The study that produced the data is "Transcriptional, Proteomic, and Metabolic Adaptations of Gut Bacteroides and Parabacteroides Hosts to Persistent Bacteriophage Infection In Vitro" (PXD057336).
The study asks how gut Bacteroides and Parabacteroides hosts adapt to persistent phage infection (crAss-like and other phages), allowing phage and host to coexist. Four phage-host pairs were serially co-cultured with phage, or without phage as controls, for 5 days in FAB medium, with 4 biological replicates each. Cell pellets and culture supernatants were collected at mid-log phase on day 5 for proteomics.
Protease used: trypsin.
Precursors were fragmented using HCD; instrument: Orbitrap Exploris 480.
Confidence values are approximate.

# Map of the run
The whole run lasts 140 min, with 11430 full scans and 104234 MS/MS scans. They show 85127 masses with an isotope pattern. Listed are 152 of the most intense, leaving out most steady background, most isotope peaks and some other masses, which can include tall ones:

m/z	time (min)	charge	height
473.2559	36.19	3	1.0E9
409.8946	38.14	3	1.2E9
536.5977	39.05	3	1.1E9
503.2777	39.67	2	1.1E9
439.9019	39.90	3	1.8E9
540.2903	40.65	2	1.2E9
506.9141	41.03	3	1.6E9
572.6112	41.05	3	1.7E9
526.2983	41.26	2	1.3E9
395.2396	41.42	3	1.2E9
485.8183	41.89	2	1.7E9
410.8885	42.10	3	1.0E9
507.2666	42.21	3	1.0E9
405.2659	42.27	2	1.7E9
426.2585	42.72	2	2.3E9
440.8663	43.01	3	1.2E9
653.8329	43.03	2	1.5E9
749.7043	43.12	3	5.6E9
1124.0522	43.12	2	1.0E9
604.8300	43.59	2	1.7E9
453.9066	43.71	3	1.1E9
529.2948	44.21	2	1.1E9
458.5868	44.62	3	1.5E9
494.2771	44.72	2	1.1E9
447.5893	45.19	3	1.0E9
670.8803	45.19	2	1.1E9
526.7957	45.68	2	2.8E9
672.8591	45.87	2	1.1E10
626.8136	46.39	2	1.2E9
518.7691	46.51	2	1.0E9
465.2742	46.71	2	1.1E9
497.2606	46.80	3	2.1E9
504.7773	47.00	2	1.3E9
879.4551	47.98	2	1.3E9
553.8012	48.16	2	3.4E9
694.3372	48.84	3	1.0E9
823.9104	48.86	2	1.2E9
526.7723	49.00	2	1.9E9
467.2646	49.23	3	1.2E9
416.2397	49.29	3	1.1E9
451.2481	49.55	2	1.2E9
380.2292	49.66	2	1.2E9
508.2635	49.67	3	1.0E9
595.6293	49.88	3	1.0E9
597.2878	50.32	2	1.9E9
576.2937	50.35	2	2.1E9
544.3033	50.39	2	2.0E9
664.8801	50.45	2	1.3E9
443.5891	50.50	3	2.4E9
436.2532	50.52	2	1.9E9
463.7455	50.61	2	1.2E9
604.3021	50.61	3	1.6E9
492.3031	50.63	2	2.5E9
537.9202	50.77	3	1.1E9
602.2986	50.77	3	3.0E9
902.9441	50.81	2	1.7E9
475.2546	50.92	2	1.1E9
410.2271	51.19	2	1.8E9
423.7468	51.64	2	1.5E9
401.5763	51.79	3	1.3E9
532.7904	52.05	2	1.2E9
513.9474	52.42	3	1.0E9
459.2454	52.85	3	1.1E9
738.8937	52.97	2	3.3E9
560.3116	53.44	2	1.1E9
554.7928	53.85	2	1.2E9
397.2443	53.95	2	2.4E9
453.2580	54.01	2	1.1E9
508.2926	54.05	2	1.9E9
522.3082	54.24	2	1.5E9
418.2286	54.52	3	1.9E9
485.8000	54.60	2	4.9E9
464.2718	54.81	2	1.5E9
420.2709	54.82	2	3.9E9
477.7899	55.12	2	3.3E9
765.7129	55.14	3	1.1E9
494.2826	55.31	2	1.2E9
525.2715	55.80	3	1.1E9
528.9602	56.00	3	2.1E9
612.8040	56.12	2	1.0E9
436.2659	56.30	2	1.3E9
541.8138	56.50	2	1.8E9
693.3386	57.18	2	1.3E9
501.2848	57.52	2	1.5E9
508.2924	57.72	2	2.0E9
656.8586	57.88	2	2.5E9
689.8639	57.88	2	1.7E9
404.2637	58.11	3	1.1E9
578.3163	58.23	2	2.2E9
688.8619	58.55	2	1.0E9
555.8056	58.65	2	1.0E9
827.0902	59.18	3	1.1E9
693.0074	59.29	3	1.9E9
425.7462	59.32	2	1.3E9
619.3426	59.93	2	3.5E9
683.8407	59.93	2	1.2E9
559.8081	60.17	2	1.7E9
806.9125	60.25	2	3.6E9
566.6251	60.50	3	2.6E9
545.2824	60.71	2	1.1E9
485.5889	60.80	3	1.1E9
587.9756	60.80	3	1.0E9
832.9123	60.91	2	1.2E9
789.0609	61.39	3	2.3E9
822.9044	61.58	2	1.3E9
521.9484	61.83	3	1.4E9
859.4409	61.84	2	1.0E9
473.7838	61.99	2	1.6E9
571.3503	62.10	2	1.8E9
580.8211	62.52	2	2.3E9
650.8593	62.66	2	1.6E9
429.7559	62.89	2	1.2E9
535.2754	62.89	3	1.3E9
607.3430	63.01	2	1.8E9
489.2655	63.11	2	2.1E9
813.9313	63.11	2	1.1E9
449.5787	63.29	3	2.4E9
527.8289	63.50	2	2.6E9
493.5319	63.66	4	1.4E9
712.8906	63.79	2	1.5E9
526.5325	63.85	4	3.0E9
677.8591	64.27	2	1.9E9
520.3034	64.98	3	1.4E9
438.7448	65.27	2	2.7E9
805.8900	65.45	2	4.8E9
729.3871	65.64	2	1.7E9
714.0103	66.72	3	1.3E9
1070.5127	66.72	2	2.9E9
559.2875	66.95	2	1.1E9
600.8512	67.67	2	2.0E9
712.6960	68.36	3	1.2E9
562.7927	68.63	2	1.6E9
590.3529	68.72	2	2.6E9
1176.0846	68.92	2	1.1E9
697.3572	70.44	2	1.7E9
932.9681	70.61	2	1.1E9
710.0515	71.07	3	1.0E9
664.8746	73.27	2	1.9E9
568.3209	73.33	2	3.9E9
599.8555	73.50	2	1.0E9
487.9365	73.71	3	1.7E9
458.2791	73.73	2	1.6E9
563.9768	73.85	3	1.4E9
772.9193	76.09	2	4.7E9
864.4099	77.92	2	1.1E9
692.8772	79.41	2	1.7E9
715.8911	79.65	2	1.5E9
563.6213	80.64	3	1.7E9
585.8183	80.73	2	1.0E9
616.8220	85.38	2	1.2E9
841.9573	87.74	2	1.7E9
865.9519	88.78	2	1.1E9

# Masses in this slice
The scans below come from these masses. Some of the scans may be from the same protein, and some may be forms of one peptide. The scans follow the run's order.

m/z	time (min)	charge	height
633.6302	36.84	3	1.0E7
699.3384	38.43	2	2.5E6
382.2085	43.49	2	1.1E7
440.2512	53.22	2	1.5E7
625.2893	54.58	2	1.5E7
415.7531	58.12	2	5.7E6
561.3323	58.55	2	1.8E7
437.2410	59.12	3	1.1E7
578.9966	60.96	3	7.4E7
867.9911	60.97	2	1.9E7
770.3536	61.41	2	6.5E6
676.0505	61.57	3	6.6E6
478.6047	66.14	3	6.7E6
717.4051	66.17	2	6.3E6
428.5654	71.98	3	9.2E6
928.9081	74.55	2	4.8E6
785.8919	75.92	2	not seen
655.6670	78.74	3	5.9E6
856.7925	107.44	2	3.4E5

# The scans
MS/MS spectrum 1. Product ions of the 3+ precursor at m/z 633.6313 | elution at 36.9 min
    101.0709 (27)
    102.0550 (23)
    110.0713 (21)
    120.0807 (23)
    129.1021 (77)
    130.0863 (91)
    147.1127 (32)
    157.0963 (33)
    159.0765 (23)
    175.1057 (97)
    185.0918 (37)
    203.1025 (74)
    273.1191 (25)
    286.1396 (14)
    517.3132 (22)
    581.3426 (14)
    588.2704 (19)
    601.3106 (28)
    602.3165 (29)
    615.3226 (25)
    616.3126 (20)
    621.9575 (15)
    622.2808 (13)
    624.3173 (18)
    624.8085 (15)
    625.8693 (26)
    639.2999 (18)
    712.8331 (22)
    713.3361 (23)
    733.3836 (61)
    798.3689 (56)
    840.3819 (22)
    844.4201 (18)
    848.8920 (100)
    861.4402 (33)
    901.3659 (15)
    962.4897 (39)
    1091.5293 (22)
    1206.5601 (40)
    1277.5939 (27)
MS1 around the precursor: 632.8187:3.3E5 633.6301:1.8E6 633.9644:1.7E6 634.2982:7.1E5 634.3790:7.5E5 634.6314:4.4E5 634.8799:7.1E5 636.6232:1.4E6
ID: not identified

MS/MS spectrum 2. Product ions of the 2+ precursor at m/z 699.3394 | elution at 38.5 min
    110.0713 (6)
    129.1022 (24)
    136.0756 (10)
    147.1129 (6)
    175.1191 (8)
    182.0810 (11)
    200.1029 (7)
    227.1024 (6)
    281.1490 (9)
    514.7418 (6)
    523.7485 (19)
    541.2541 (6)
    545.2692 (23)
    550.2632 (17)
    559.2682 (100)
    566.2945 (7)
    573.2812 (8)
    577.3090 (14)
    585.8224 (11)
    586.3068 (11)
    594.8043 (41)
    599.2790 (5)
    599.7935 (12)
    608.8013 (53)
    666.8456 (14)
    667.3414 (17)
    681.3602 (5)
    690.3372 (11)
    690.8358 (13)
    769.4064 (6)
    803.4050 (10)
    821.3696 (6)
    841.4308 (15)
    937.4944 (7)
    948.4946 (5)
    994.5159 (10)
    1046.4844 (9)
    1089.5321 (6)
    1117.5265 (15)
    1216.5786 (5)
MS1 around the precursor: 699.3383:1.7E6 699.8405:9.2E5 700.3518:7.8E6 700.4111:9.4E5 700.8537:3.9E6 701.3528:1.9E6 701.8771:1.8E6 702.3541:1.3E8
ID: YREKPEGGEAVY 0.90
Source protein: Uncharacterized protein (DWX27_22220, A0A3E4ILS9, Bacteroides intestinalis)
Marked peaks:
    110.0713 (6) = ?
    129.1022 (24) = ?
    136.0756 (10) = Imm-Y
    147.1129 (6) = ?
    175.1191 (8) = ?
    182.0810 (11) = y1
    200.1029 (7) = ?
    227.1024 (6) = int(PE)
    281.1490 (9) = y2
    514.7418 (6) = b9-H2O++
    523.7485 (19) = b9++
    541.2541 (6) = ?
    545.2692 (23) = ?
    550.2632 (17) = b10-H2O++
    559.2682 (100) = b10++
    566.2945 (7) = ?
    573.2812 (8) = ?
    577.3090 (14) = b4
    585.8224 (11) = ?
    586.3068 (11) = ?
    594.8043 (41) = ?
    599.2790 (5) = ?
    599.7935 (12) = b11-H2O++
    608.8013 (53) = b11++
    666.8456 (14) = ?
    667.3414 (17) = ?
    681.3602 (5) = ?
    690.3372 (11) = precursor-H2O++
    690.8358 (13) = precursor-H2O++ isotope
    769.4064 (6) = ?
    803.4050 (10) = b6
    821.3696 (6) = y8
    841.4308 (15) = ?
    937.4944 (7) = ?
    948.4946 (5) = ?
    994.5159 (10) = ?
    1046.4844 (9) = b9
    1089.5321 (6) = a10
    1117.5265 (15) = b10
    1216.5786 (5) = ?

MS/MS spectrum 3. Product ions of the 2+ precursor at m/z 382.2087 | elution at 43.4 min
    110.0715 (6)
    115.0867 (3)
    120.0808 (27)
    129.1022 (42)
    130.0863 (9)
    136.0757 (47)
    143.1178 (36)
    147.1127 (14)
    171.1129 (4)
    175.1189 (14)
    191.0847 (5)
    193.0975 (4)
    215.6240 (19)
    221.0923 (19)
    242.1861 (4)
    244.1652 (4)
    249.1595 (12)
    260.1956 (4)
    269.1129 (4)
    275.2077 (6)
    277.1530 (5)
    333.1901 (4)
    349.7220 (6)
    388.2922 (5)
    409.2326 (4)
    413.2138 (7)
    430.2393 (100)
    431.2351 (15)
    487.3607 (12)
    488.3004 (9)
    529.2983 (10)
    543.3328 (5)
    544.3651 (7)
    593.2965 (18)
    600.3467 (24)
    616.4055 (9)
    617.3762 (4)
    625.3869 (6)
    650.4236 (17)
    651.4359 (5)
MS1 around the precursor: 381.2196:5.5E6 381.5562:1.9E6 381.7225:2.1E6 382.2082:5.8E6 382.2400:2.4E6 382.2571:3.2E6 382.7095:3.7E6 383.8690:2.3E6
ID: YGIPSAR 0.99
Source protein: Uncharacterized protein (DWX27_22220, A0A3E4ILS9, Bacteroides intestinalis)
Marked peaks:
    110.0715 (6) = ?
    115.0867 (3) = ?
    120.0808 (27) = ?
    129.1022 (42) = ?
    130.0863 (9) = ?
    136.0757 (47) = Imm-Y
    143.1178 (36) = int(GI-CO)
    147.1127 (14) = ?
    171.1129 (4) = int(GI)
    175.1189 (14) = y1
    191.0847 (5) = ?
    193.0975 (4) = a2
    215.6240 (19) = y4++
    221.0923 (19) = b2
    242.1861 (4) = ?
    244.1652 (4) = ?
    249.1595 (12) = ?
    260.1956 (4) = ?
    269.1129 (4) = ?
    275.2077 (6) = ?
    277.1530 (5) = ?
    333.1901 (4) = y3
    349.7220 (6) = ?
    388.2922 (5) = ?
    409.2326 (4) = ?
    413.2138 (7) = b4-H2O
    430.2393 (100) = y4
    431.2351 (15) = b4
    487.3607 (12) = ?
    488.3004 (9) = ?
    529.2983 (10) = ?
    543.3328 (5) = y5
    544.3651 (7) = ?
    593.2965 (18) = ?
    600.3467 (24) = y6
    616.4055 (9) = ?
    617.3762 (4) = ?
    625.3869 (6) = ?
    650.4236 (17) = ?
    651.4359 (5) = ?

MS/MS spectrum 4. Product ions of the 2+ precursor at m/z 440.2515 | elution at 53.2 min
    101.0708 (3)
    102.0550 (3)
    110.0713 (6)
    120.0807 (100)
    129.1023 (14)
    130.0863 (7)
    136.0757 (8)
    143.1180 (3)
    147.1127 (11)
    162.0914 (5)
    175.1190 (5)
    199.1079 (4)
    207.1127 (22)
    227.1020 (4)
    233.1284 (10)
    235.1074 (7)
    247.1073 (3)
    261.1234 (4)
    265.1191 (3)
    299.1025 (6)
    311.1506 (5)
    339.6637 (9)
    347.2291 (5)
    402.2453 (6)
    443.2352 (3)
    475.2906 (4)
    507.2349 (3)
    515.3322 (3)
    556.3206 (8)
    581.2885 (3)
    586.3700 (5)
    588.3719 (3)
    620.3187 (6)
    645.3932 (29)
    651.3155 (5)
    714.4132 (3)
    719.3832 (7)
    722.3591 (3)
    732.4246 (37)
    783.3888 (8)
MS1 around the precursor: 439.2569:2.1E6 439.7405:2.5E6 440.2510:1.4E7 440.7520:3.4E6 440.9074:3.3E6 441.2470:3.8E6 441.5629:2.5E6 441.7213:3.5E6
ID: FSGLQSLK 0.99
Source protein: 3-phosphoshikimate 1-carboxyvinyltransferase (aroA, A0A6N2VEU9, Bacteroides intestinalis)
Marked peaks:
    101.0708 (3) = Imm-Q
    102.0550 (3) = ?
    110.0713 (6) = ?
    120.0807 (100) = Imm-F
    129.1023 (14) = y1-H2O
    130.0863 (7) = y1-NH3
    136.0757 (8) = ?
    143.1180 (3) = ?
    147.1127 (11) = y1
    162.0914 (5) = ?
    175.1190 (5) = ?
    199.1079 (4) = ?
    207.1127 (22) = a2
    227.1020 (4) = ?
    233.1284 (10) = ?
    235.1074 (7) = b2
    247.1073 (3) = ?
    261.1234 (4) = ?
    265.1191 (3) = ?
    299.1025 (6) = ?
    311.1506 (5) = ?
    339.6637 (9) = ?
    347.2291 (5) = y3
    402.2453 (6) = ?
    443.2352 (3) = ?
    475.2906 (4) = y4
    507.2349 (3) = ?
    515.3322 (3) = ?
    556.3206 (8) = ?
    581.2885 (3) = ?
    586.3700 (5) = ?
    588.3719 (3) = y5
    620.3187 (6) = ?
    645.3932 (29) = y6
    651.3155 (5) = ?
    714.4132 (3) = y7-H2O
    719.3832 (7) = ?
    722.3591 (3) = ?
    732.4246 (37) = y7
    783.3888 (8) = ?

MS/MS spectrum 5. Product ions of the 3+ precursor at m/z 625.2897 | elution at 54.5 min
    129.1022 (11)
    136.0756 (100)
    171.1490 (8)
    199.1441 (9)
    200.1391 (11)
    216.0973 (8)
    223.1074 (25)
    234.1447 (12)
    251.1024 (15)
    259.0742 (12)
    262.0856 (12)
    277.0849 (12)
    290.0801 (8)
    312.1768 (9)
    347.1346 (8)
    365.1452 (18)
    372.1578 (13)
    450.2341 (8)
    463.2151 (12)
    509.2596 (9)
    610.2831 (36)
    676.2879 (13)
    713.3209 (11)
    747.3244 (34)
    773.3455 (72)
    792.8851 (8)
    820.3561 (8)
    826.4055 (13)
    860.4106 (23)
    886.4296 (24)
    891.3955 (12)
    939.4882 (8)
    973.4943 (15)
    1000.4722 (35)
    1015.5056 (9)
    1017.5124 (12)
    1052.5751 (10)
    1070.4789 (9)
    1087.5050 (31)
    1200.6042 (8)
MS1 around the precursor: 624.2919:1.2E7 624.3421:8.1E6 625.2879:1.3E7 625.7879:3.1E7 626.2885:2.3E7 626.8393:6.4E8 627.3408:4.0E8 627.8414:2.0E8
ID: C(cam)EPEASPVIATYEDHR 0.90
Source protein: 3-phosphoshikimate 1-carboxyvinyltransferase (aroA, A0A6N2VEU9, Bacteroides intestinalis)
Marked peaks:
    129.1022 (11) = ?
    136.0756 (100) = Imm-Y
    171.1490 (8) = ?
    199.1441 (9) = ?
    200.1391 (11) = ?
    216.0973 (8) = ?
    223.1074 (25) = ?
    234.1447 (12) = ?
    251.1024 (15) = ?
    259.0742 (12) = ?
    262.0856 (12) = a2
    277.0849 (12) = ?
    290.0801 (8) = b2
    312.1768 (9) = y2
    347.1346 (8) = ?
    365.1452 (18) = ?
    372.1578 (13) = ?
    450.2341 (8) = ?
    463.2151 (12) = ?
    509.2596 (9) = ?
    610.2831 (36) = ?
    676.2879 (13) = ?
    713.3209 (11) = ?
    747.3244 (34) = ?
    773.3455 (72) = ?
    792.8851 (8) = y14++
    820.3561 (8) = y6
    826.4055 (13) = ?
    860.4106 (23) = ?
    886.4296 (24) = ?
    891.3955 (12) = y7
    939.4882 (8) = ?
    973.4943 (15) = ?
    1000.4722 (35) = ?
    1015.5056 (9) = ?
    1017.5124 (12) = ?
    1052.5751 (10) = ?
    1070.4789 (9) = ?
    1087.5050 (31) = ?
    1200.6042 (8) = y10
Probably co-isolated: YSNLYFNDSK, charge 2, m/z 625.79; its peaks: 234.1447 = y2, 251.1024 = b2, 365.1452 = b3, 463.2151 = y4, 610.2831 = y5, 773.3455 = y6, 886.4296 = y7, 1000.4722 = y8, 1087.5050 = y9

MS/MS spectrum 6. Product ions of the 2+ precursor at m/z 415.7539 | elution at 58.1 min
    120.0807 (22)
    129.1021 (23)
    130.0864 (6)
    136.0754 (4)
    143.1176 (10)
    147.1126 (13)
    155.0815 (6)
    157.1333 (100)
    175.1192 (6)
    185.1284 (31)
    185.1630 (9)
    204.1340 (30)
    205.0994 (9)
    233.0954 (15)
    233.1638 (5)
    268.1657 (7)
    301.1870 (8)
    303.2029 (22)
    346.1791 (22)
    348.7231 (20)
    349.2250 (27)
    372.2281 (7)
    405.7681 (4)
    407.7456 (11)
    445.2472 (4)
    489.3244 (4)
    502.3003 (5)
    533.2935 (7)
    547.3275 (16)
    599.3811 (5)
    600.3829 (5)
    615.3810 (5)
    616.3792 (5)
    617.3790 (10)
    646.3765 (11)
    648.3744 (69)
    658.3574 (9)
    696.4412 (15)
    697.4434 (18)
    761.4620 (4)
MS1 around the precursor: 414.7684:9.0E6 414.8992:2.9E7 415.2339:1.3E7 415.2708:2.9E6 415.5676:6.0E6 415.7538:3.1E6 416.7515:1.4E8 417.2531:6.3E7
ID: ALLSALDK 0.90
Source protein: Sulfate adenylyltransferase subunit 2 (cysD, A0AB37M5P7, Bacteroides intestinalis)
Marked peaks:
    120.0807 (22) = ?
    129.1021 (23) = y1-H2O
    130.0864 (6) = y1-NH3
    136.0754 (4) = ?
    143.1176 (10) = ?
    147.1126 (13) = y1
    155.0815 (6) = ?
    157.1333 (100) = a2
    175.1192 (6) = ?
    185.1284 (31) = b2
    185.1630 (9) = ?
    204.1340 (30) = ?
    205.0994 (9) = ?
    233.0954 (15) = ?
    233.1638 (5) = ?
    268.1657 (7) = ?
    301.1870 (8) = ?
    303.2029 (22) = ?
    346.1791 (22) = ?
    348.7231 (20) = ?
    349.2250 (27) = ?
    372.2281 (7) = ?
    405.7681 (4) = ?
    407.7456 (11) = ?
    445.2472 (4) = ?
    489.3244 (4) = ?
    502.3003 (5) = ?
    533.2935 (7) = y5
    547.3275 (16) = ?
    599.3811 (5) = ?
    600.3829 (5) = ?
    615.3810 (5) = ?
    616.3792 (5) = ?
    617.3790 (10) = ?
    646.3765 (11) = y6
    648.3744 (69) = ?
    658.3574 (9) = ?
    696.4412 (15) = ?
    697.4434 (18) = ?
    761.4620 (4) = ?
Probably co-isolated: ALTMLVGK, charge 2, m/z 416.75; its peaks: 204.1340 = y2, 303.2029 = y3, 547.3275 = y5, 648.3744 = y6, 761.4620 = y7

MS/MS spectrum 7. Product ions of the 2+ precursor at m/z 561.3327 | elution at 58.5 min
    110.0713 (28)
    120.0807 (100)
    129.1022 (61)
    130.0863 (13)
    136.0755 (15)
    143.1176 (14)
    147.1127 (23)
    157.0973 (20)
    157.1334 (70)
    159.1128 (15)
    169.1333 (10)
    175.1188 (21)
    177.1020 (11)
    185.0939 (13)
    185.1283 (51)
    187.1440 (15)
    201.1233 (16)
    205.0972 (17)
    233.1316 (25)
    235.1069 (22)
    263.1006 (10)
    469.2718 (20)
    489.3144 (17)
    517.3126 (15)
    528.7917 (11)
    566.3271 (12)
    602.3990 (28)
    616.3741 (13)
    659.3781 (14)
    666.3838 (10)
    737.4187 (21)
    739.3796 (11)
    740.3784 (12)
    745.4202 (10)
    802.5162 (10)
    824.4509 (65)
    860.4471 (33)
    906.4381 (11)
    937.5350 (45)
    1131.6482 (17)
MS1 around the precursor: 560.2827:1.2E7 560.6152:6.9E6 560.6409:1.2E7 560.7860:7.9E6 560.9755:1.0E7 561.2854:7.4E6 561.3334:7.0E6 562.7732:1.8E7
Relative to scan 6, this peptide measures about 291.16 Da heavier. Recurring here: scan 6's b2 and y1. Shifted by that mass: that scan's y5 to 824.4509 (y7 here), y6 to 937.5350 (y8 here).
ID: ALLSALDKYK 0.99
Source protein: Sulfate adenylyltransferase subunit 2 (cysD, A0AB37M5P7, Bacteroides intestinalis)
Marked peaks:
    110.0713 (28) = ?
    120.0807 (100) = ?
    129.1022 (61) = y1-H2O
    130.0863 (13) = y1-NH3
    136.0755 (15) = Imm-Y
    143.1176 (14) = ?
    147.1127 (23) = y1
    157.0973 (20) = ?
    157.1334 (70) = a2
    159.1128 (15) = ?
    169.1333 (10) = ?
    175.1188 (21) = ?
    177.1020 (11) = ?
    185.0939 (13) = ?
    185.1283 (51) = b2
    187.1440 (15) = ?
    201.1233 (16) = ?
    205.0972 (17) = ?
    233.1316 (25) = ?
    235.1069 (22) = ?
    263.1006 (10) = ?
    469.2718 (20) = y8++
    489.3144 (17) = ?
    517.3126 (15) = ?
    528.7917 (11) = ?
    566.3271 (12) = ?
    602.3990 (28) = ?
    616.3741 (13) = ?
    659.3781 (14) = ?
    666.3838 (10) = y5
    737.4187 (21) = y6
    739.3796 (11) = ?
    740.3784 (12) = ?
    745.4202 (10) = ?
    802.5162 (10) = ?
    824.4509 (65) = y7
    860.4471 (33) = ?
    906.4381 (11) = ?
    937.5350 (45) = y8
    1131.6482 (17) = ?
Probably co-isolated: FGGTSVGSANSILSVKR, charge 3, m/z 560.64; its peaks: 175.1188 = y1, 205.0972 = b2, 489.3144 = y4, 602.3990 = y5, 802.5162 = y7, 1131.6482 = y11

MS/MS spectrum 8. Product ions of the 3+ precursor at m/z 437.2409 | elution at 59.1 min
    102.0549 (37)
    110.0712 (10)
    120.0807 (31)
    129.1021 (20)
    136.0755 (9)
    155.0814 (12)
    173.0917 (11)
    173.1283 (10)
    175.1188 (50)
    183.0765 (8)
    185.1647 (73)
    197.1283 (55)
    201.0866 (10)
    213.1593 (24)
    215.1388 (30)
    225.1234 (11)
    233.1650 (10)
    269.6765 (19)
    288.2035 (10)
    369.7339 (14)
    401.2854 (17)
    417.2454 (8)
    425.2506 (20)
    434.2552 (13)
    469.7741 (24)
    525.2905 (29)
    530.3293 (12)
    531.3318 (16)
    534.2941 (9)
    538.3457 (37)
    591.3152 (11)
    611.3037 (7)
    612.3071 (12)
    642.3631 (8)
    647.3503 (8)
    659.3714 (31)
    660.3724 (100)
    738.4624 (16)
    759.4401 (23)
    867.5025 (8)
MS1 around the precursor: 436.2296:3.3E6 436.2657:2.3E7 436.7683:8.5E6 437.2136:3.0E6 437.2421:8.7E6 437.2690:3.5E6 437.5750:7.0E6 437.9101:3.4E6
ID: ELEAESIHIIR 0.99
Source protein: Sulfate adenylyltransferase subunit 2 (cysD, A0AB37M5P7, Bacteroides intestinalis)
Marked peaks:
    102.0549 (37) = a1
    110.0712 (10) = Imm-H
    120.0807 (31) = ?
    129.1021 (20) = ?
    136.0755 (9) = ?
    155.0814 (12) = ?
    173.0917 (11) = int(EA-CO)
    173.1283 (10) = ?
    175.1188 (50) = y1
    183.0765 (8) = int(EA-H2O)
    185.1647 (73) = ?
    197.1283 (55) = ?
    201.0866 (10) = int(EA)
    213.1593 (24) = ?
    215.1388 (30) = a2
    225.1234 (11) = b2-H2O
    233.1650 (10) = ?
    269.6765 (19) = y4++
    288.2035 (10) = y2
    369.7339 (14) = y6++
    401.2854 (17) = y3
    417.2454 (8) = ?
    425.2506 (20) = y7-H2O++
    434.2552 (13) = y7++
    469.7741 (24) = y8++
    525.2905 (29) = y9-H2O++
    530.3293 (12) = ?
    531.3318 (16) = ?
    534.2941 (9) = y9++
    538.3457 (37) = y4
    591.3152 (11) = ?
    611.3037 (7) = ?
    612.3071 (12) = ?
    642.3631 (8) = ?
    647.3503 (8) = ?
    659.3714 (31) = ?
    660.3724 (100) = ?
    738.4624 (16) = y6
    759.4401 (23) = ?
    867.5025 (8) = y7

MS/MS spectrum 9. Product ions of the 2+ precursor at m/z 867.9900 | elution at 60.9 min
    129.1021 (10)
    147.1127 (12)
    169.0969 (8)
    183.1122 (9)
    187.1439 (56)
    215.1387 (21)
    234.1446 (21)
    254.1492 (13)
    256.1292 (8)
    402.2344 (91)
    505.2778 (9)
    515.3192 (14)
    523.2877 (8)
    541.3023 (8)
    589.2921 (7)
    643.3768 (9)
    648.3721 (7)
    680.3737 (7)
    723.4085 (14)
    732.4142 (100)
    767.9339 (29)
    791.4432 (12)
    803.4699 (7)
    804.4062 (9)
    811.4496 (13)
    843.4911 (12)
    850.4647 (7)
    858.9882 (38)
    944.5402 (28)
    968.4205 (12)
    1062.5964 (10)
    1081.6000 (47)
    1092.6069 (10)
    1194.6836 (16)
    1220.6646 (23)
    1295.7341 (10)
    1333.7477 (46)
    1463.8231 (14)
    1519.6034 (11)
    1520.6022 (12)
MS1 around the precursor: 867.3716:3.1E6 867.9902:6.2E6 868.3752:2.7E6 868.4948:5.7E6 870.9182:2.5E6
ID: LSAPATLHTTVQLPASK 0.99
Source protein: 3-phosphoshikimate 1-carboxyvinyltransferase (aroA, A0A6N2VEU9, Bacteroides intestinalis)
Marked peaks:
    129.1021 (10) = y1-H2O
    147.1127 (12) = y1
    169.0969 (8) = int(AP)
    183.1122 (9) = b2-H2O
    187.1439 (56) = int(TL-CO)
    215.1387 (21) = int(TL)
    234.1446 (21) = y2
    254.1492 (13) = b3-H2O
    256.1292 (8) = int(SAP)
    402.2344 (91) = y4
    505.2778 (9) = ?
    515.3192 (14) = y5
    523.2877 (8) = b6-H2O
    541.3023 (8) = b6
    589.2921 (7) = ?
    643.3768 (9) = y6
    648.3721 (7) = y12++
    680.3737 (7) = ?
    723.4085 (14) = y14-H2O++
    732.4142 (100) = y14++
    767.9339 (29) = y15++
    791.4432 (12) = b8
    803.4699 (7) = ?
    804.4062 (9) = ?
    811.4496 (13) = y16++
    843.4911 (12) = y8
    850.4647 (7) = ?
    858.9882 (38) = precursor-H2O++
    944.5402 (28) = y9
    968.4205 (12) = ?
    1062.5964 (10) = ?
    1081.6000 (47) = y10
    1092.6069 (10) = b11
    1194.6836 (16) = y11
    1220.6646 (23) = b12
    1295.7341 (10) = y12
    1333.7477 (46) = b13
    1463.8231 (14) = y14
    1519.6034 (11) = ?
    1520.6022 (12) = ?

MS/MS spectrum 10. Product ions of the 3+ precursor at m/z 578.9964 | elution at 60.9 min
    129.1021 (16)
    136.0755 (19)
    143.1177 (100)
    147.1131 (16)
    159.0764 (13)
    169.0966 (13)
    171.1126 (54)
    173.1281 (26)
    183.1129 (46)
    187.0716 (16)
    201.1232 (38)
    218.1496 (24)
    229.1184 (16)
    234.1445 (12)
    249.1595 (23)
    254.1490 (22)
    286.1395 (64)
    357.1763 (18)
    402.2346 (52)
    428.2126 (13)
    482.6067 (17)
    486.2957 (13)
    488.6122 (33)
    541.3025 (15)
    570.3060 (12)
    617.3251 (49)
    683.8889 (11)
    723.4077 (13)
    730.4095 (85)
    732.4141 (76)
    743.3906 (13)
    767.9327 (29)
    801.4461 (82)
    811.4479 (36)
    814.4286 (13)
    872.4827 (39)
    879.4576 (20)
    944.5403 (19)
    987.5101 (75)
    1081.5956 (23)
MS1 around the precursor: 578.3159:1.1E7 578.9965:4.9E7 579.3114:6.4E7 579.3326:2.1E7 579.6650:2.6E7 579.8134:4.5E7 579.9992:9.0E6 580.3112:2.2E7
Same neutral mass as scan 9, in a different charge state and at about the same time. Recurring here: scan 9's y1, y2, y4, y9, y10, y14++, y15++ and y16++.
ID: LSAPATLHTTVQLPASK 0.99
Source protein: 3-phosphoshikimate 1-carboxyvinyltransferase (aroA, A0A6N2VEU9, Bacteroides intestinalis)
Marked peaks:
    129.1021 (16) = y1-H2O
    136.0755 (19) = ?
    143.1177 (100) = ?
    147.1131 (16) = y1
    159.0764 (13) = ?
    169.0966 (13) = ?
    171.1126 (54) = ?
    173.1281 (26) = a2
    183.1129 (46) = b2-H2O
    187.0716 (16) = ?
    201.1232 (38) = b2
    218.1496 (24) = ?
    229.1184 (16) = ?
    234.1445 (12) = y2
    249.1595 (23) = y5-H2O++
    254.1490 (22) = b3-H2O
    286.1395 (64) = ?
    357.1763 (18) = ?
    402.2346 (52) = y4
    428.2126 (13) = ?
    482.6067 (17) = ?
    486.2957 (13) = ?
    488.6122 (33) = y14+++
    541.3025 (15) = b6
    570.3060 (12) = ?
    617.3251 (49) = ?
    683.8889 (11) = y13++
    723.4077 (13) = y14-H2O++
    730.4095 (85) = ?
    732.4141 (76) = y14++
    743.3906 (13) = ?
    767.9327 (29) = y15++
    801.4461 (82) = ?
    811.4479 (36) = y16++
    814.4286 (13) = ?
    872.4827 (39) = ?
    879.4576 (20) = ?
    944.5403 (19) = y9
    987.5101 (75) = ?
    1081.5956 (23) = y10
Probably co-isolated: GLDAALNDAVAK, charge 2, m/z 579.31; its peaks: 171.1126 = b2, 218.1496 = y2, 286.1395 = b3, 357.1763 = b4, 428.2126 = b5, 617.3251 = y6, 730.4095 = y7, 801.4461 = y8, 872.4827 = y9, 987.5101 = y10

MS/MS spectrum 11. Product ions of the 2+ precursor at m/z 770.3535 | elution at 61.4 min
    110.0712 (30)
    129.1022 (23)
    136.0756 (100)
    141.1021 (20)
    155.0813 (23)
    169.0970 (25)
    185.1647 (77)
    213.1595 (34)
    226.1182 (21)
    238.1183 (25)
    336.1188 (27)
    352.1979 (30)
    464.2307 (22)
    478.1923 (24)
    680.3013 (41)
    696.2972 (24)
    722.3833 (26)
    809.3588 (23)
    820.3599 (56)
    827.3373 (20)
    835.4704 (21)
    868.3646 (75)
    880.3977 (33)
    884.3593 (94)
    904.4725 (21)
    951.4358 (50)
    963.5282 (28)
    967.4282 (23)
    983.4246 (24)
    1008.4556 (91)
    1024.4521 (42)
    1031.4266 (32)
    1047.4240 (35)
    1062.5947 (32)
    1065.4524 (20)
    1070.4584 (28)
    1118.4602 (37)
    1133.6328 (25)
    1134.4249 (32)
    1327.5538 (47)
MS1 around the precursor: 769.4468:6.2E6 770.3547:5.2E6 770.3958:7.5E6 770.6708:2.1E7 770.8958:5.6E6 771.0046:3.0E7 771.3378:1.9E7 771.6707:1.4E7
ID: VIDFDQEASMEQK 0.60
Source protein: Sulfate adenylyltransferase subunit 2 (cysD, A0AB37M5P7, Bacteroides intestinalis), if the peptide is right
Marked peaks:
    110.0712 (30) = ?
    129.1022 (23) = y1-H2O
    136.0756 (100) = ?
    141.1021 (20) = ?
    155.0813 (23) = ?
    169.0970 (25) = ?
    185.1647 (77) = a2
    213.1595 (34) = b2
    226.1182 (21) = ?
    238.1183 (25) = ?
    336.1188 (27) = ?
    352.1979 (30) = ?
    464.2307 (22) = ?
    478.1923 (24) = ?
    680.3013 (41) = ?
    696.2972 (24) = ?
    722.3833 (26) = ?
    809.3588 (23) = ?
    820.3599 (56) = ?
    827.3373 (20) = ?
    835.4704 (21) = ?
    868.3646 (75) = ?
    880.3977 (33) = ?
    884.3593 (94) = ?
    904.4725 (21) = ?
    951.4358 (50) = ?
    963.5282 (28) = ?
    967.4282 (23) = ?
    983.4246 (24) = ?
    1008.4556 (91) = ?
    1024.4521 (42) = ?
    1031.4266 (32) = ?
    1047.4240 (35) = y9-H2O
    1062.5947 (32) = ?
    1065.4524 (20) = y9
    1070.4584 (28) = ?
    1118.4602 (37) = b10-H2O
    1133.6328 (25) = ?
    1134.4249 (32) = ?
    1327.5538 (47) = y11
Probably co-isolated: TLHPDNMAAGPASYGM(ox)TDTMGR, charge 3, m/z 770.67; its peaks: 352.1979 = b3, 464.2307 = y4, 680.3013 = y6, 809.3588 = b7, 827.3373 = y7, 880.3977 = b8, 884.3593 = y8, 951.4358 = b9, 1008.4556 = b10

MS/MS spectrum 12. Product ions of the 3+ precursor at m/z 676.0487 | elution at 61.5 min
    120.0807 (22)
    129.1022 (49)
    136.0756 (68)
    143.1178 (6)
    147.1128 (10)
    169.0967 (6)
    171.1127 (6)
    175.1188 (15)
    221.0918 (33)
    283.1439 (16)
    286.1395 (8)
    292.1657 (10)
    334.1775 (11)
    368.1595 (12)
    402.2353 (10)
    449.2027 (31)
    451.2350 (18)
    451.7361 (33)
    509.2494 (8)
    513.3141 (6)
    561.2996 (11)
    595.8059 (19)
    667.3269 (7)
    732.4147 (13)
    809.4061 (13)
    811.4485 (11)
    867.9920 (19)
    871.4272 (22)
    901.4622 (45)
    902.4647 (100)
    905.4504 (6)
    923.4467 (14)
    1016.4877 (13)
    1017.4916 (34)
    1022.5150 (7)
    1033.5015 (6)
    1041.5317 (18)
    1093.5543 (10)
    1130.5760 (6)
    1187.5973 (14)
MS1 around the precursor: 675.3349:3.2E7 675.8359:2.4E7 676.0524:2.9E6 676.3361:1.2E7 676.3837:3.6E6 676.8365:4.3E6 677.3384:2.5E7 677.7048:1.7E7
Relative to scan 10, the neutral mass is about 291.16 Da heavier. Shared peaks include scan 10's y1, y4, y14++ and y16++.
ID: YKLSAPATLHTTVQLPASK 0.90
Source protein: 3-phosphoshikimate 1-carboxyvinyltransferase (aroA, A0A6N2VEU9, Bacteroides intestinalis)
Marked peaks:
    120.0807 (22) = ?
    129.1022 (49) = y1-H2O
    136.0756 (68) = Imm-Y
    143.1178 (6) = ?
    147.1128 (10) = y1
    169.0967 (6) = ?
    171.1127 (6) = ?
    175.1188 (15) = ?
    221.0918 (33) = ?
    283.1439 (16) = ?
    286.1395 (8) = ?
    292.1657 (10) = b2
    334.1775 (11) = ?
    368.1595 (12) = ?
    402.2353 (10) = y4
    449.2027 (31) = ?
    451.2350 (18) = ?
    451.7361 (33) = ?
    509.2494 (8) = ?
    513.3141 (6) = ?
    561.2996 (11) = ?
    595.8059 (19) = ?
    667.3269 (7) = ?
    732.4147 (13) = y14++
    809.4061 (13) = ?
    811.4485 (11) = y16++
    867.9920 (19) = y17++
    871.4272 (22) = ?
    901.4622 (45) = ?
    902.4647 (100) = ?
    905.4504 (6) = ?
    923.4467 (14) = ?
    1016.4877 (13) = ?
    1017.4916 (34) = ?
    1022.5150 (7) = ?
    1033.5015 (6) = ?
    1041.5317 (18) = ?
    1093.5543 (10) = ?
    1130.5760 (6) = ?
    1187.5973 (14) = ?
Probably co-isolated: YGLDPQEADLTK, charge 2, m/z 675.33; its peaks: 221.0918 = b2, 334.1775 = b3, 449.2027 = b4, 901.4622 = y8, 1016.4877 = y9

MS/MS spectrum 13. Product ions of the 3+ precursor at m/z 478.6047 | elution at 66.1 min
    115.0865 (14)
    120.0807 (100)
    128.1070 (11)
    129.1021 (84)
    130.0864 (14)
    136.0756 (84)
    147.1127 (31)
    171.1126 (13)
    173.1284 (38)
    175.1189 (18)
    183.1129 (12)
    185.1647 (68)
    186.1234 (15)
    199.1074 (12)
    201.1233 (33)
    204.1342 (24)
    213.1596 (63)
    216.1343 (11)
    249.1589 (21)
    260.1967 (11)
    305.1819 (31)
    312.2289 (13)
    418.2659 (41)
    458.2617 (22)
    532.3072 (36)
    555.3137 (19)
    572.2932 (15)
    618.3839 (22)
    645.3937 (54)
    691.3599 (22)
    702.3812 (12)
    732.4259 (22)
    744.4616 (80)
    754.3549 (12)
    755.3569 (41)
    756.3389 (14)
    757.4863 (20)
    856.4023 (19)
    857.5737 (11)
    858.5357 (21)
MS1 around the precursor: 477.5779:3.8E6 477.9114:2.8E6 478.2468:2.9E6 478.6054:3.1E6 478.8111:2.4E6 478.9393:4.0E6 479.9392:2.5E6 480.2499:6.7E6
ID: SKIEPFNSILTGK 0.99
Source protein: S-layer protein (DW712_14065, A0A414L7X7, Bacteroides intestinalis)
Marked peaks:
    115.0865 (14) = ?
    120.0807 (100) = Imm-F
    128.1070 (11) = ?
    129.1021 (84) = y1-H2O
    130.0864 (14) = y1-NH3
    136.0756 (84) = ?
    147.1127 (31) = y1
    171.1126 (13) = ?
    173.1284 (38) = ?
    175.1189 (18) = ?
    183.1129 (12) = ?
    185.1647 (68) = ?
    186.1234 (15) = y2-H2O
    199.1074 (12) = b2-NH3
    201.1233 (33) = y4-NH3++
    204.1342 (24) = y2
    213.1596 (63) = ?
    216.1343 (11) = b2
    249.1589 (21) = ?
    260.1967 (11) = ?
    305.1819 (31) = y3
    312.2289 (13) = ?
    418.2659 (41) = y4
    458.2617 (22) = b4
    532.3072 (36) = ?
    555.3137 (19) = b5
    572.2932 (15) = ?
    618.3839 (22) = y6
    645.3937 (54) = ?
    691.3599 (22) = ?
    702.3812 (12) = b6
    732.4259 (22) = y7
    744.4616 (80) = ?
    754.3549 (12) = ?
    755.3569 (41) = ?
    756.3389 (14) = ?
    757.4863 (20) = ?
    856.4023 (19) = ?
    857.5737 (11) = ?
    858.5357 (21) = ?

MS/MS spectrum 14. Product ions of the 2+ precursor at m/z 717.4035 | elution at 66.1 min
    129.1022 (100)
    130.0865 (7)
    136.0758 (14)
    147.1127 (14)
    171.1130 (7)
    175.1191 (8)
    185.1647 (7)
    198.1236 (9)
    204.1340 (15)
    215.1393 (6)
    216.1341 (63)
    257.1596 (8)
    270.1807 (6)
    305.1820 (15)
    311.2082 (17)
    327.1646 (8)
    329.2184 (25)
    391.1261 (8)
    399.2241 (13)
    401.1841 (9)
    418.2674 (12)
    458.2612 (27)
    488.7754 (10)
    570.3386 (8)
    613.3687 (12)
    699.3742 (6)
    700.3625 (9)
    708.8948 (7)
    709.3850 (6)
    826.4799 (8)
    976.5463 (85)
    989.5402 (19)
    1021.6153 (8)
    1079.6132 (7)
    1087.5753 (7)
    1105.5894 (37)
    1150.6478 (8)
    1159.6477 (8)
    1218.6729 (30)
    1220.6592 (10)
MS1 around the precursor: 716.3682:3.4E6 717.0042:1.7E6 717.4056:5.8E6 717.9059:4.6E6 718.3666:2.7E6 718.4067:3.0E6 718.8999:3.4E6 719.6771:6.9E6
Same neutral mass as scan 13, at another charge and at about the same time. Shared peaks include that scan's b2, b4, y1, y2, y3 and y4.
ID: SKIEPFNSILTGK 0.99
Source protein: S-layer protein (DW712_14065, A0A414L7X7, Bacteroides intestinalis)
Marked peaks:
    129.1022 (100) = y1-H2O
    130.0865 (7) = y1-NH3
    136.0758 (14) = ?
    147.1127 (14) = y1
    171.1130 (7) = ?
    175.1191 (8) = ?
    185.1647 (7) = ?
    198.1236 (9) = b2-H2O
    204.1340 (15) = y2
    215.1393 (6) = int(LT)
    216.1341 (63) = b2
    257.1596 (8) = ?
    270.1807 (6) = ?
    305.1820 (15) = y3
    311.2082 (17) = b3-H2O
    327.1646 (8) = ?
    329.2184 (25) = b3
    391.1261 (8) = ?
    399.2241 (13) = ?
    401.1841 (9) = ?
    418.2674 (12) = y4
    458.2612 (27) = b4
    488.7754 (10) = y9++
    570.3386 (8) = ?
    613.3687 (12) = ?
    699.3742 (6) = ?
    700.3625 (9) = ?
    708.8948 (7) = precursor-NH3++
    709.3850 (6) = ?
    826.4799 (8) = ?
    976.5463 (85) = y9
    989.5402 (19) = ?
    1021.6153 (8) = ?
    1079.6132 (7) = ?
    1087.5753 (7) = y10-H2O
    1105.5894 (37) = y10
    1150.6478 (8) = ?
    1159.6477 (8) = ?
    1218.6729 (30) = y11
    1220.6592 (10) = ?
Probably co-isolated: EM(ox)GIYNVGGPGVVK, charge 2, m/z 718.37; its peaks: 613.3687 = y7, 826.4799 = y9, 989.5402 = y10, 1159.6477 = y12

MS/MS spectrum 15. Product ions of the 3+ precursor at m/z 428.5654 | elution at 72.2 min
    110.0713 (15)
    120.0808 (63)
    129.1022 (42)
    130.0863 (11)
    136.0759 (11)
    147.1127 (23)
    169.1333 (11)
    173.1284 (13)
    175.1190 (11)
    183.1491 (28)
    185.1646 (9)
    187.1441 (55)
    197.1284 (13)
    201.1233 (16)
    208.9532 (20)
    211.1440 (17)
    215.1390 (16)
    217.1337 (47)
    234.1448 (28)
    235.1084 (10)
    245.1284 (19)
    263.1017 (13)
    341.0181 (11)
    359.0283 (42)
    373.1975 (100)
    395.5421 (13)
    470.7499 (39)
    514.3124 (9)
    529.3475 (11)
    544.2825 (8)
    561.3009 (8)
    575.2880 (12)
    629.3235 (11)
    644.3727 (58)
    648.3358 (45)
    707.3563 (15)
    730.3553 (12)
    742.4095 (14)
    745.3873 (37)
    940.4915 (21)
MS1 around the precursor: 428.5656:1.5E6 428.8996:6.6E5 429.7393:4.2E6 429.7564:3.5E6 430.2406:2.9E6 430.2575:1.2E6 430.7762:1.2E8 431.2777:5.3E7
ID: VPFPLMHIDSK 0.99
Source protein: Sulfate adenylyltransferase subunit 2 (cysD, A0AB37M5P7, Bacteroides intestinalis)
Marked peaks:
    110.0713 (15) = Imm-H
    120.0808 (63) = Imm-F
    129.1022 (42) = y1-H2O
    130.0863 (11) = y1-NH3
    136.0759 (11) = ?
    147.1127 (23) = y1
    169.1333 (11) = a2
    173.1284 (13) = ?
    175.1190 (11) = ?
    183.1491 (28) = ?
    185.1646 (9) = ?
    187.1441 (55) = ?
    197.1284 (13) = b2
    201.1233 (16) = ?
    208.9532 (20) = ?
    211.1440 (17) = ?
    215.1390 (16) = ?
    217.1337 (47) = ?
    234.1448 (28) = y2
    235.1084 (10) = ?
    245.1284 (19) = ?
    263.1017 (13) = ?
    341.0181 (11) = ?
    359.0283 (42) = ?
    373.1975 (100) = ?
    395.5421 (13) = y10+++
    470.7499 (39) = y8++
    514.3124 (9) = ?
    529.3475 (11) = ?
    544.2825 (8) = y9++
    561.3009 (8) = ?
    575.2880 (12) = ?
    629.3235 (11) = ?
    644.3727 (58) = ?
    648.3358 (45) = ?
    707.3563 (15) = int(PLMHID)
    730.3553 (12) = y6
    742.4095 (14) = ?
    745.3873 (37) = ?
    940.4915 (21) = y8

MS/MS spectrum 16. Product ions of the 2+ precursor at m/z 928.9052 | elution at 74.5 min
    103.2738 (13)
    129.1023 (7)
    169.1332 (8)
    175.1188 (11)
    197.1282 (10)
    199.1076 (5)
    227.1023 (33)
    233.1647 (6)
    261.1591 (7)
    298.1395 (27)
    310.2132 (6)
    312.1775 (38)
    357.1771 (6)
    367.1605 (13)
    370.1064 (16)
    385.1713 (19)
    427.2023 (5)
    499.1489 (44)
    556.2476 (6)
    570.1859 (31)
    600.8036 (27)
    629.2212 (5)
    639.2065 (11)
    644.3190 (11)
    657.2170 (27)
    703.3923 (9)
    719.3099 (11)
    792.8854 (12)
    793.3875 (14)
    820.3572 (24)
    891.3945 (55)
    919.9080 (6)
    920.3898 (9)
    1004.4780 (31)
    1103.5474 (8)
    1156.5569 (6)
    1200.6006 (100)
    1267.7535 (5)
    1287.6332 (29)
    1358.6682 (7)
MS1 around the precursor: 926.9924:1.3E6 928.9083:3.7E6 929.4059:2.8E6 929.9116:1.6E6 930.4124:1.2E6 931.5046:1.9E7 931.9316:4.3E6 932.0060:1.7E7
Relative to scan 5, this peptide measures about 17.05 Da lighter. Recurring here: that scan's y2, y6, y7, y10 and y14++.
ID: C(pyrocam)EPEASPVIATYEDHR 0.75
Source protein: 3-phosphoshikimate 1-carboxyvinyltransferase (aroA, A0A6N2VEU9, Bacteroides intestinalis), if the peptide is right
Marked peaks:
    103.2738 (13) = ?
    129.1023 (7) = ?
    169.1332 (8) = int(PV-CO)
    175.1188 (11) = y1
    197.1282 (10) = int(PV)
    199.1076 (5) = int(EP-CO)
    227.1023 (33) = int(EP)
    233.1647 (6) = ?
    261.1591 (7) = ?
    298.1395 (27) = int(PEA)
    310.2132 (6) = int(PVI)
    312.1775 (38) = y2
    357.1771 (6) = ?
    367.1605 (13) = ?
    370.1064 (16) = b3
    385.1713 (19) = int(PEAS)
    427.2023 (5) = y3
    499.1489 (44) = b4
    556.2476 (6) = y4
    570.1859 (31) = b5
    600.8036 (27) = y10++
    629.2212 (5) = a6
    639.2065 (11) = b6-H2O
    644.3190 (11) = y11++
    657.2170 (27) = b6
    703.3923 (9) = ?
    719.3099 (11) = y5
    792.8854 (12) = y14++
    793.3875 (14) = y14++ isotope
    820.3572 (24) = y6
    891.3945 (55) = y7
    919.9080 (6) = precursor-H2O++
    920.3898 (9) = precursor-NH3++
    1004.4780 (31) = y8
    1103.5474 (8) = y9
    1156.5569 (6) = ?
    1200.6006 (100) = y10
    1267.7535 (5) = ?
    1287.6332 (29) = y11
    1358.6682 (7) = y12

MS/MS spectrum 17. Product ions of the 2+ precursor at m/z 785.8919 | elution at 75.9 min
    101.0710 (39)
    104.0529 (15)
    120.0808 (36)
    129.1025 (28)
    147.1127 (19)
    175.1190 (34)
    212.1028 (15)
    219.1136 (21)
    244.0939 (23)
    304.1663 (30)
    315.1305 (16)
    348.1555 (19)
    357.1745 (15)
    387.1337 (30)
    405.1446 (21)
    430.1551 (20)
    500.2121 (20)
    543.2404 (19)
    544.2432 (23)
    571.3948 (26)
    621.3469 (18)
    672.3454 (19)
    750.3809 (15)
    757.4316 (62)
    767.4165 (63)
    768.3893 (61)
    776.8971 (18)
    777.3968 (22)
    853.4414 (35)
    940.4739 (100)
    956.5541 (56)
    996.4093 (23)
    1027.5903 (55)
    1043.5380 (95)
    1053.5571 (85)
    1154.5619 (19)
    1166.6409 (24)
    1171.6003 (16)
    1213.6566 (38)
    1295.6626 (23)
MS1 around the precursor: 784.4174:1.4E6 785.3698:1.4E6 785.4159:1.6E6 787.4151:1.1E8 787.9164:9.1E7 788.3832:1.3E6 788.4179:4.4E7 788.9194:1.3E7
ID: MDGTIISGTFSGGSIK 0.90
Source protein: Uncharacterized protein (DWX27_22220, A0A3E4ILS9, Bacteroides intestinalis)
Marked peaks:
    101.0710 (39) = ?
    104.0529 (15) = Imm-M
    120.0808 (36) = Imm-F
    129.1025 (28) = y1-H2O
    147.1127 (19) = y1
    175.1190 (34) = ?
    212.1028 (15) = ?
    219.1136 (21) = ?
    244.0939 (23) = ?
    304.1663 (30) = ?
    315.1305 (16) = ?
    348.1555 (19) = ?
    357.1745 (15) = ?
    387.1337 (30) = b4-H2O
    405.1446 (21) = b4
    430.1551 (20) = ?
    500.2121 (20) = b5-H2O
    543.2404 (19) = ?
    544.2432 (23) = ?
    571.3948 (26) = ?
    621.3469 (18) = ?
    672.3454 (19) = ?
    750.3809 (15) = ?
    757.4316 (62) = ?
    767.4165 (63) = ?
    768.3893 (61) = ?
    776.8971 (18) = ?
    777.3968 (22) = ?
    853.4414 (35) = y9
    940.4739 (100) = y10
    956.5541 (56) = ?
    996.4093 (23) = ?
    1027.5903 (55) = ?
    1043.5380 (95) = ?
    1053.5571 (85) = y11
    1154.5619 (19) = ?
    1166.6409 (24) = y12
    1171.6003 (16) = ?
    1213.6566 (38) = ?
    1295.6626 (23) = ?

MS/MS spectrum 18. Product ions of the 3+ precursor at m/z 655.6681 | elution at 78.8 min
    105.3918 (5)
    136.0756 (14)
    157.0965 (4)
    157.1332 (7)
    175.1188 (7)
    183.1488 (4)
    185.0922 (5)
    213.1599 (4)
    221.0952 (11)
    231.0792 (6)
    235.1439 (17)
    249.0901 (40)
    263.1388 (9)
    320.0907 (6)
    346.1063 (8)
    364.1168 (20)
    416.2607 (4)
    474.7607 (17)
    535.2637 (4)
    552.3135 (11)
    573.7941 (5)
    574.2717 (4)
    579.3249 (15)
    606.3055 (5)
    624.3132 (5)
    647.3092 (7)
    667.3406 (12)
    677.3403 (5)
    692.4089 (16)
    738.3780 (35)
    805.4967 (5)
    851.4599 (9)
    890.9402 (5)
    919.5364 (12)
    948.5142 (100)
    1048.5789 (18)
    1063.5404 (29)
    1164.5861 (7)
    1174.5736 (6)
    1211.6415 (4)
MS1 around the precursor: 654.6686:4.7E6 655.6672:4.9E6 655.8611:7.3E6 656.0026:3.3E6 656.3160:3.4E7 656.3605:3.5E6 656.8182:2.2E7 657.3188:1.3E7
ID: ALDGNPEHIDILAAGTAMR 0.90
Source protein: 3-phosphoshikimate 1-carboxyvinyltransferase (aroA, A0A6N2VEU9, Bacteroides intestinalis)
Marked peaks:
    105.3918 (5) = ?
    136.0756 (14) = ?
    157.0965 (4) = ?
    157.1332 (7) = a2
    175.1188 (7) = y1
    183.1488 (4) = ?
    185.0922 (5) = ?
    213.1599 (4) = ?
    221.0952 (11) = ?
    231.0792 (6) = ?
    235.1439 (17) = ?
    249.0901 (40) = ?
    263.1388 (9) = ?
    320.0907 (6) = ?
    346.1063 (8) = ?
    364.1168 (20) = ?
    416.2607 (4) = ?
    474.7607 (17) = ?
    535.2637 (4) = y5
    552.3135 (11) = ?
    573.7941 (5) = ?
    574.2717 (4) = ?
    579.3249 (15) = ?
    606.3055 (5) = y6
    624.3132 (5) = ?
    647.3092 (7) = ?
    667.3406 (12) = ?
    677.3403 (5) = y7
    692.4089 (16) = ?
    738.3780 (35) = ?
    805.4967 (5) = ?
    851.4599 (9) = ?
    890.9402 (5) = y17++
    919.5364 (12) = ?
    948.5142 (100) = ?
    1048.5789 (18) = ?
    1063.5404 (29) = ?
    1164.5861 (7) = ?
    1174.5736 (6) = ?
    1211.6415 (4) = ?
Probably co-isolated: M(ox)TDPIADYLTR, charge 2, m/z 656.32; its peaks: 249.0901 = b2, 364.1168 = b3, 552.3135 = y4, 667.3406 = y5, 738.3780 = y6, 851.4599 = y7, 948.5142 = y8, 1063.5404 = y9, 1164.5861 = y10

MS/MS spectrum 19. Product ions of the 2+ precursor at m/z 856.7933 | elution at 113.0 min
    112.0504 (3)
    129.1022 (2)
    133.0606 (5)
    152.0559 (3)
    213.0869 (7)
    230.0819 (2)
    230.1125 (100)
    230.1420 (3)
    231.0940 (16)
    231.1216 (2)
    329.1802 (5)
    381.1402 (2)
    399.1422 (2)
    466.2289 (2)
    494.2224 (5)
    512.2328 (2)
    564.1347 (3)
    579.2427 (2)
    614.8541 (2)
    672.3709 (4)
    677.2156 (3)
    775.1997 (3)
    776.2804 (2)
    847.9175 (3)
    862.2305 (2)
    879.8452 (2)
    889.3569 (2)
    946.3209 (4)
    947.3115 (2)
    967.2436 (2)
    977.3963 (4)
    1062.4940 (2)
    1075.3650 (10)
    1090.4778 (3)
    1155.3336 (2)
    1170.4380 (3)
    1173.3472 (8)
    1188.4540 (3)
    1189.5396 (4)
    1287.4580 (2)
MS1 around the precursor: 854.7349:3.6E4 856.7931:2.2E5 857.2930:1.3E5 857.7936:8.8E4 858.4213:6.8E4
ID: not identified

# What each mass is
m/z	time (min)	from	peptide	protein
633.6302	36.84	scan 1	unassigned	-
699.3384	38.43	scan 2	YREKPEGGEAVY	Uncharacterized protein (A0A3E4ILS9)
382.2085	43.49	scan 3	YGIPSAR	Uncharacterized protein (A0A3E4ILS9)
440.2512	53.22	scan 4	FSGLQSLK	aroA
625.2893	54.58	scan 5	C(cam)EPEASPVIATYEDHR	aroA
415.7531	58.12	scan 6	ALLSALDK	cysD
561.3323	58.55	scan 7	ALLSALDKYK	cysD
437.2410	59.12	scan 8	ELEAESIHIIR	cysD
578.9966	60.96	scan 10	LSAPATLHTTVQLPASK	aroA
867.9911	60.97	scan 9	LSAPATLHTTVQLPASK	aroA
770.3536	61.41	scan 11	VIDFDQEASMEQK (uncertain)	cysD, if the peptide is right
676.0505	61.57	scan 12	YKLSAPATLHTTVQLPASK	aroA
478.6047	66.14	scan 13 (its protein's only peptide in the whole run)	SKIEPFNSILTGK	S-layer protein (A0A414L7X7) (rests on one peptide)
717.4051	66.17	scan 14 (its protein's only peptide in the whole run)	SKIEPFNSILTGK	S-layer protein (A0A414L7X7) (rests on one peptide)
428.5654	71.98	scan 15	VPFPLMHIDSK	cysD
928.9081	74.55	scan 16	C(pyrocam)EPEASPVIATYEDHR (uncertain)	aroA, if the peptide is right
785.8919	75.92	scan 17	MDGTIISGTFSGGSIK	Uncharacterized protein (A0A3E4ILS9)
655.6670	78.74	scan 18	ALDGNPEHIDILAAGTAMR	aroA
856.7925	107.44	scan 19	unassigned	-

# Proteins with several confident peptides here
- Scans 2, 3 and 17: 3 peptides of Uncharacterized protein (DWX27_22220, A0A3E4ILS9, Bacteroides intestinalis). These scans cover residues 52-58, 115-130 and 138-149 of its 149 residues.
- Scans 4, 5, 9, 10, 12 and 18: 5 peptides of 3-phosphoshikimate 1-carboxyvinyltransferase (aroA, A0A6N2VEU9, Bacteroides intestinalis). These scans cover residues 3-21, 55-73, 313-320 and 356-371 of its 416 residues. Scan 16 may belong here too.
- Scans 6, 7, 8 and 15: 4 peptides of Sulfate adenylyltransferase subunit 2 (cysD, A0AB37M5P7, Bacteroides intestinalis). These scans cover residues 11-21, 56-66 and 118-127 of its 302 residues. Scan 11 may belong here too.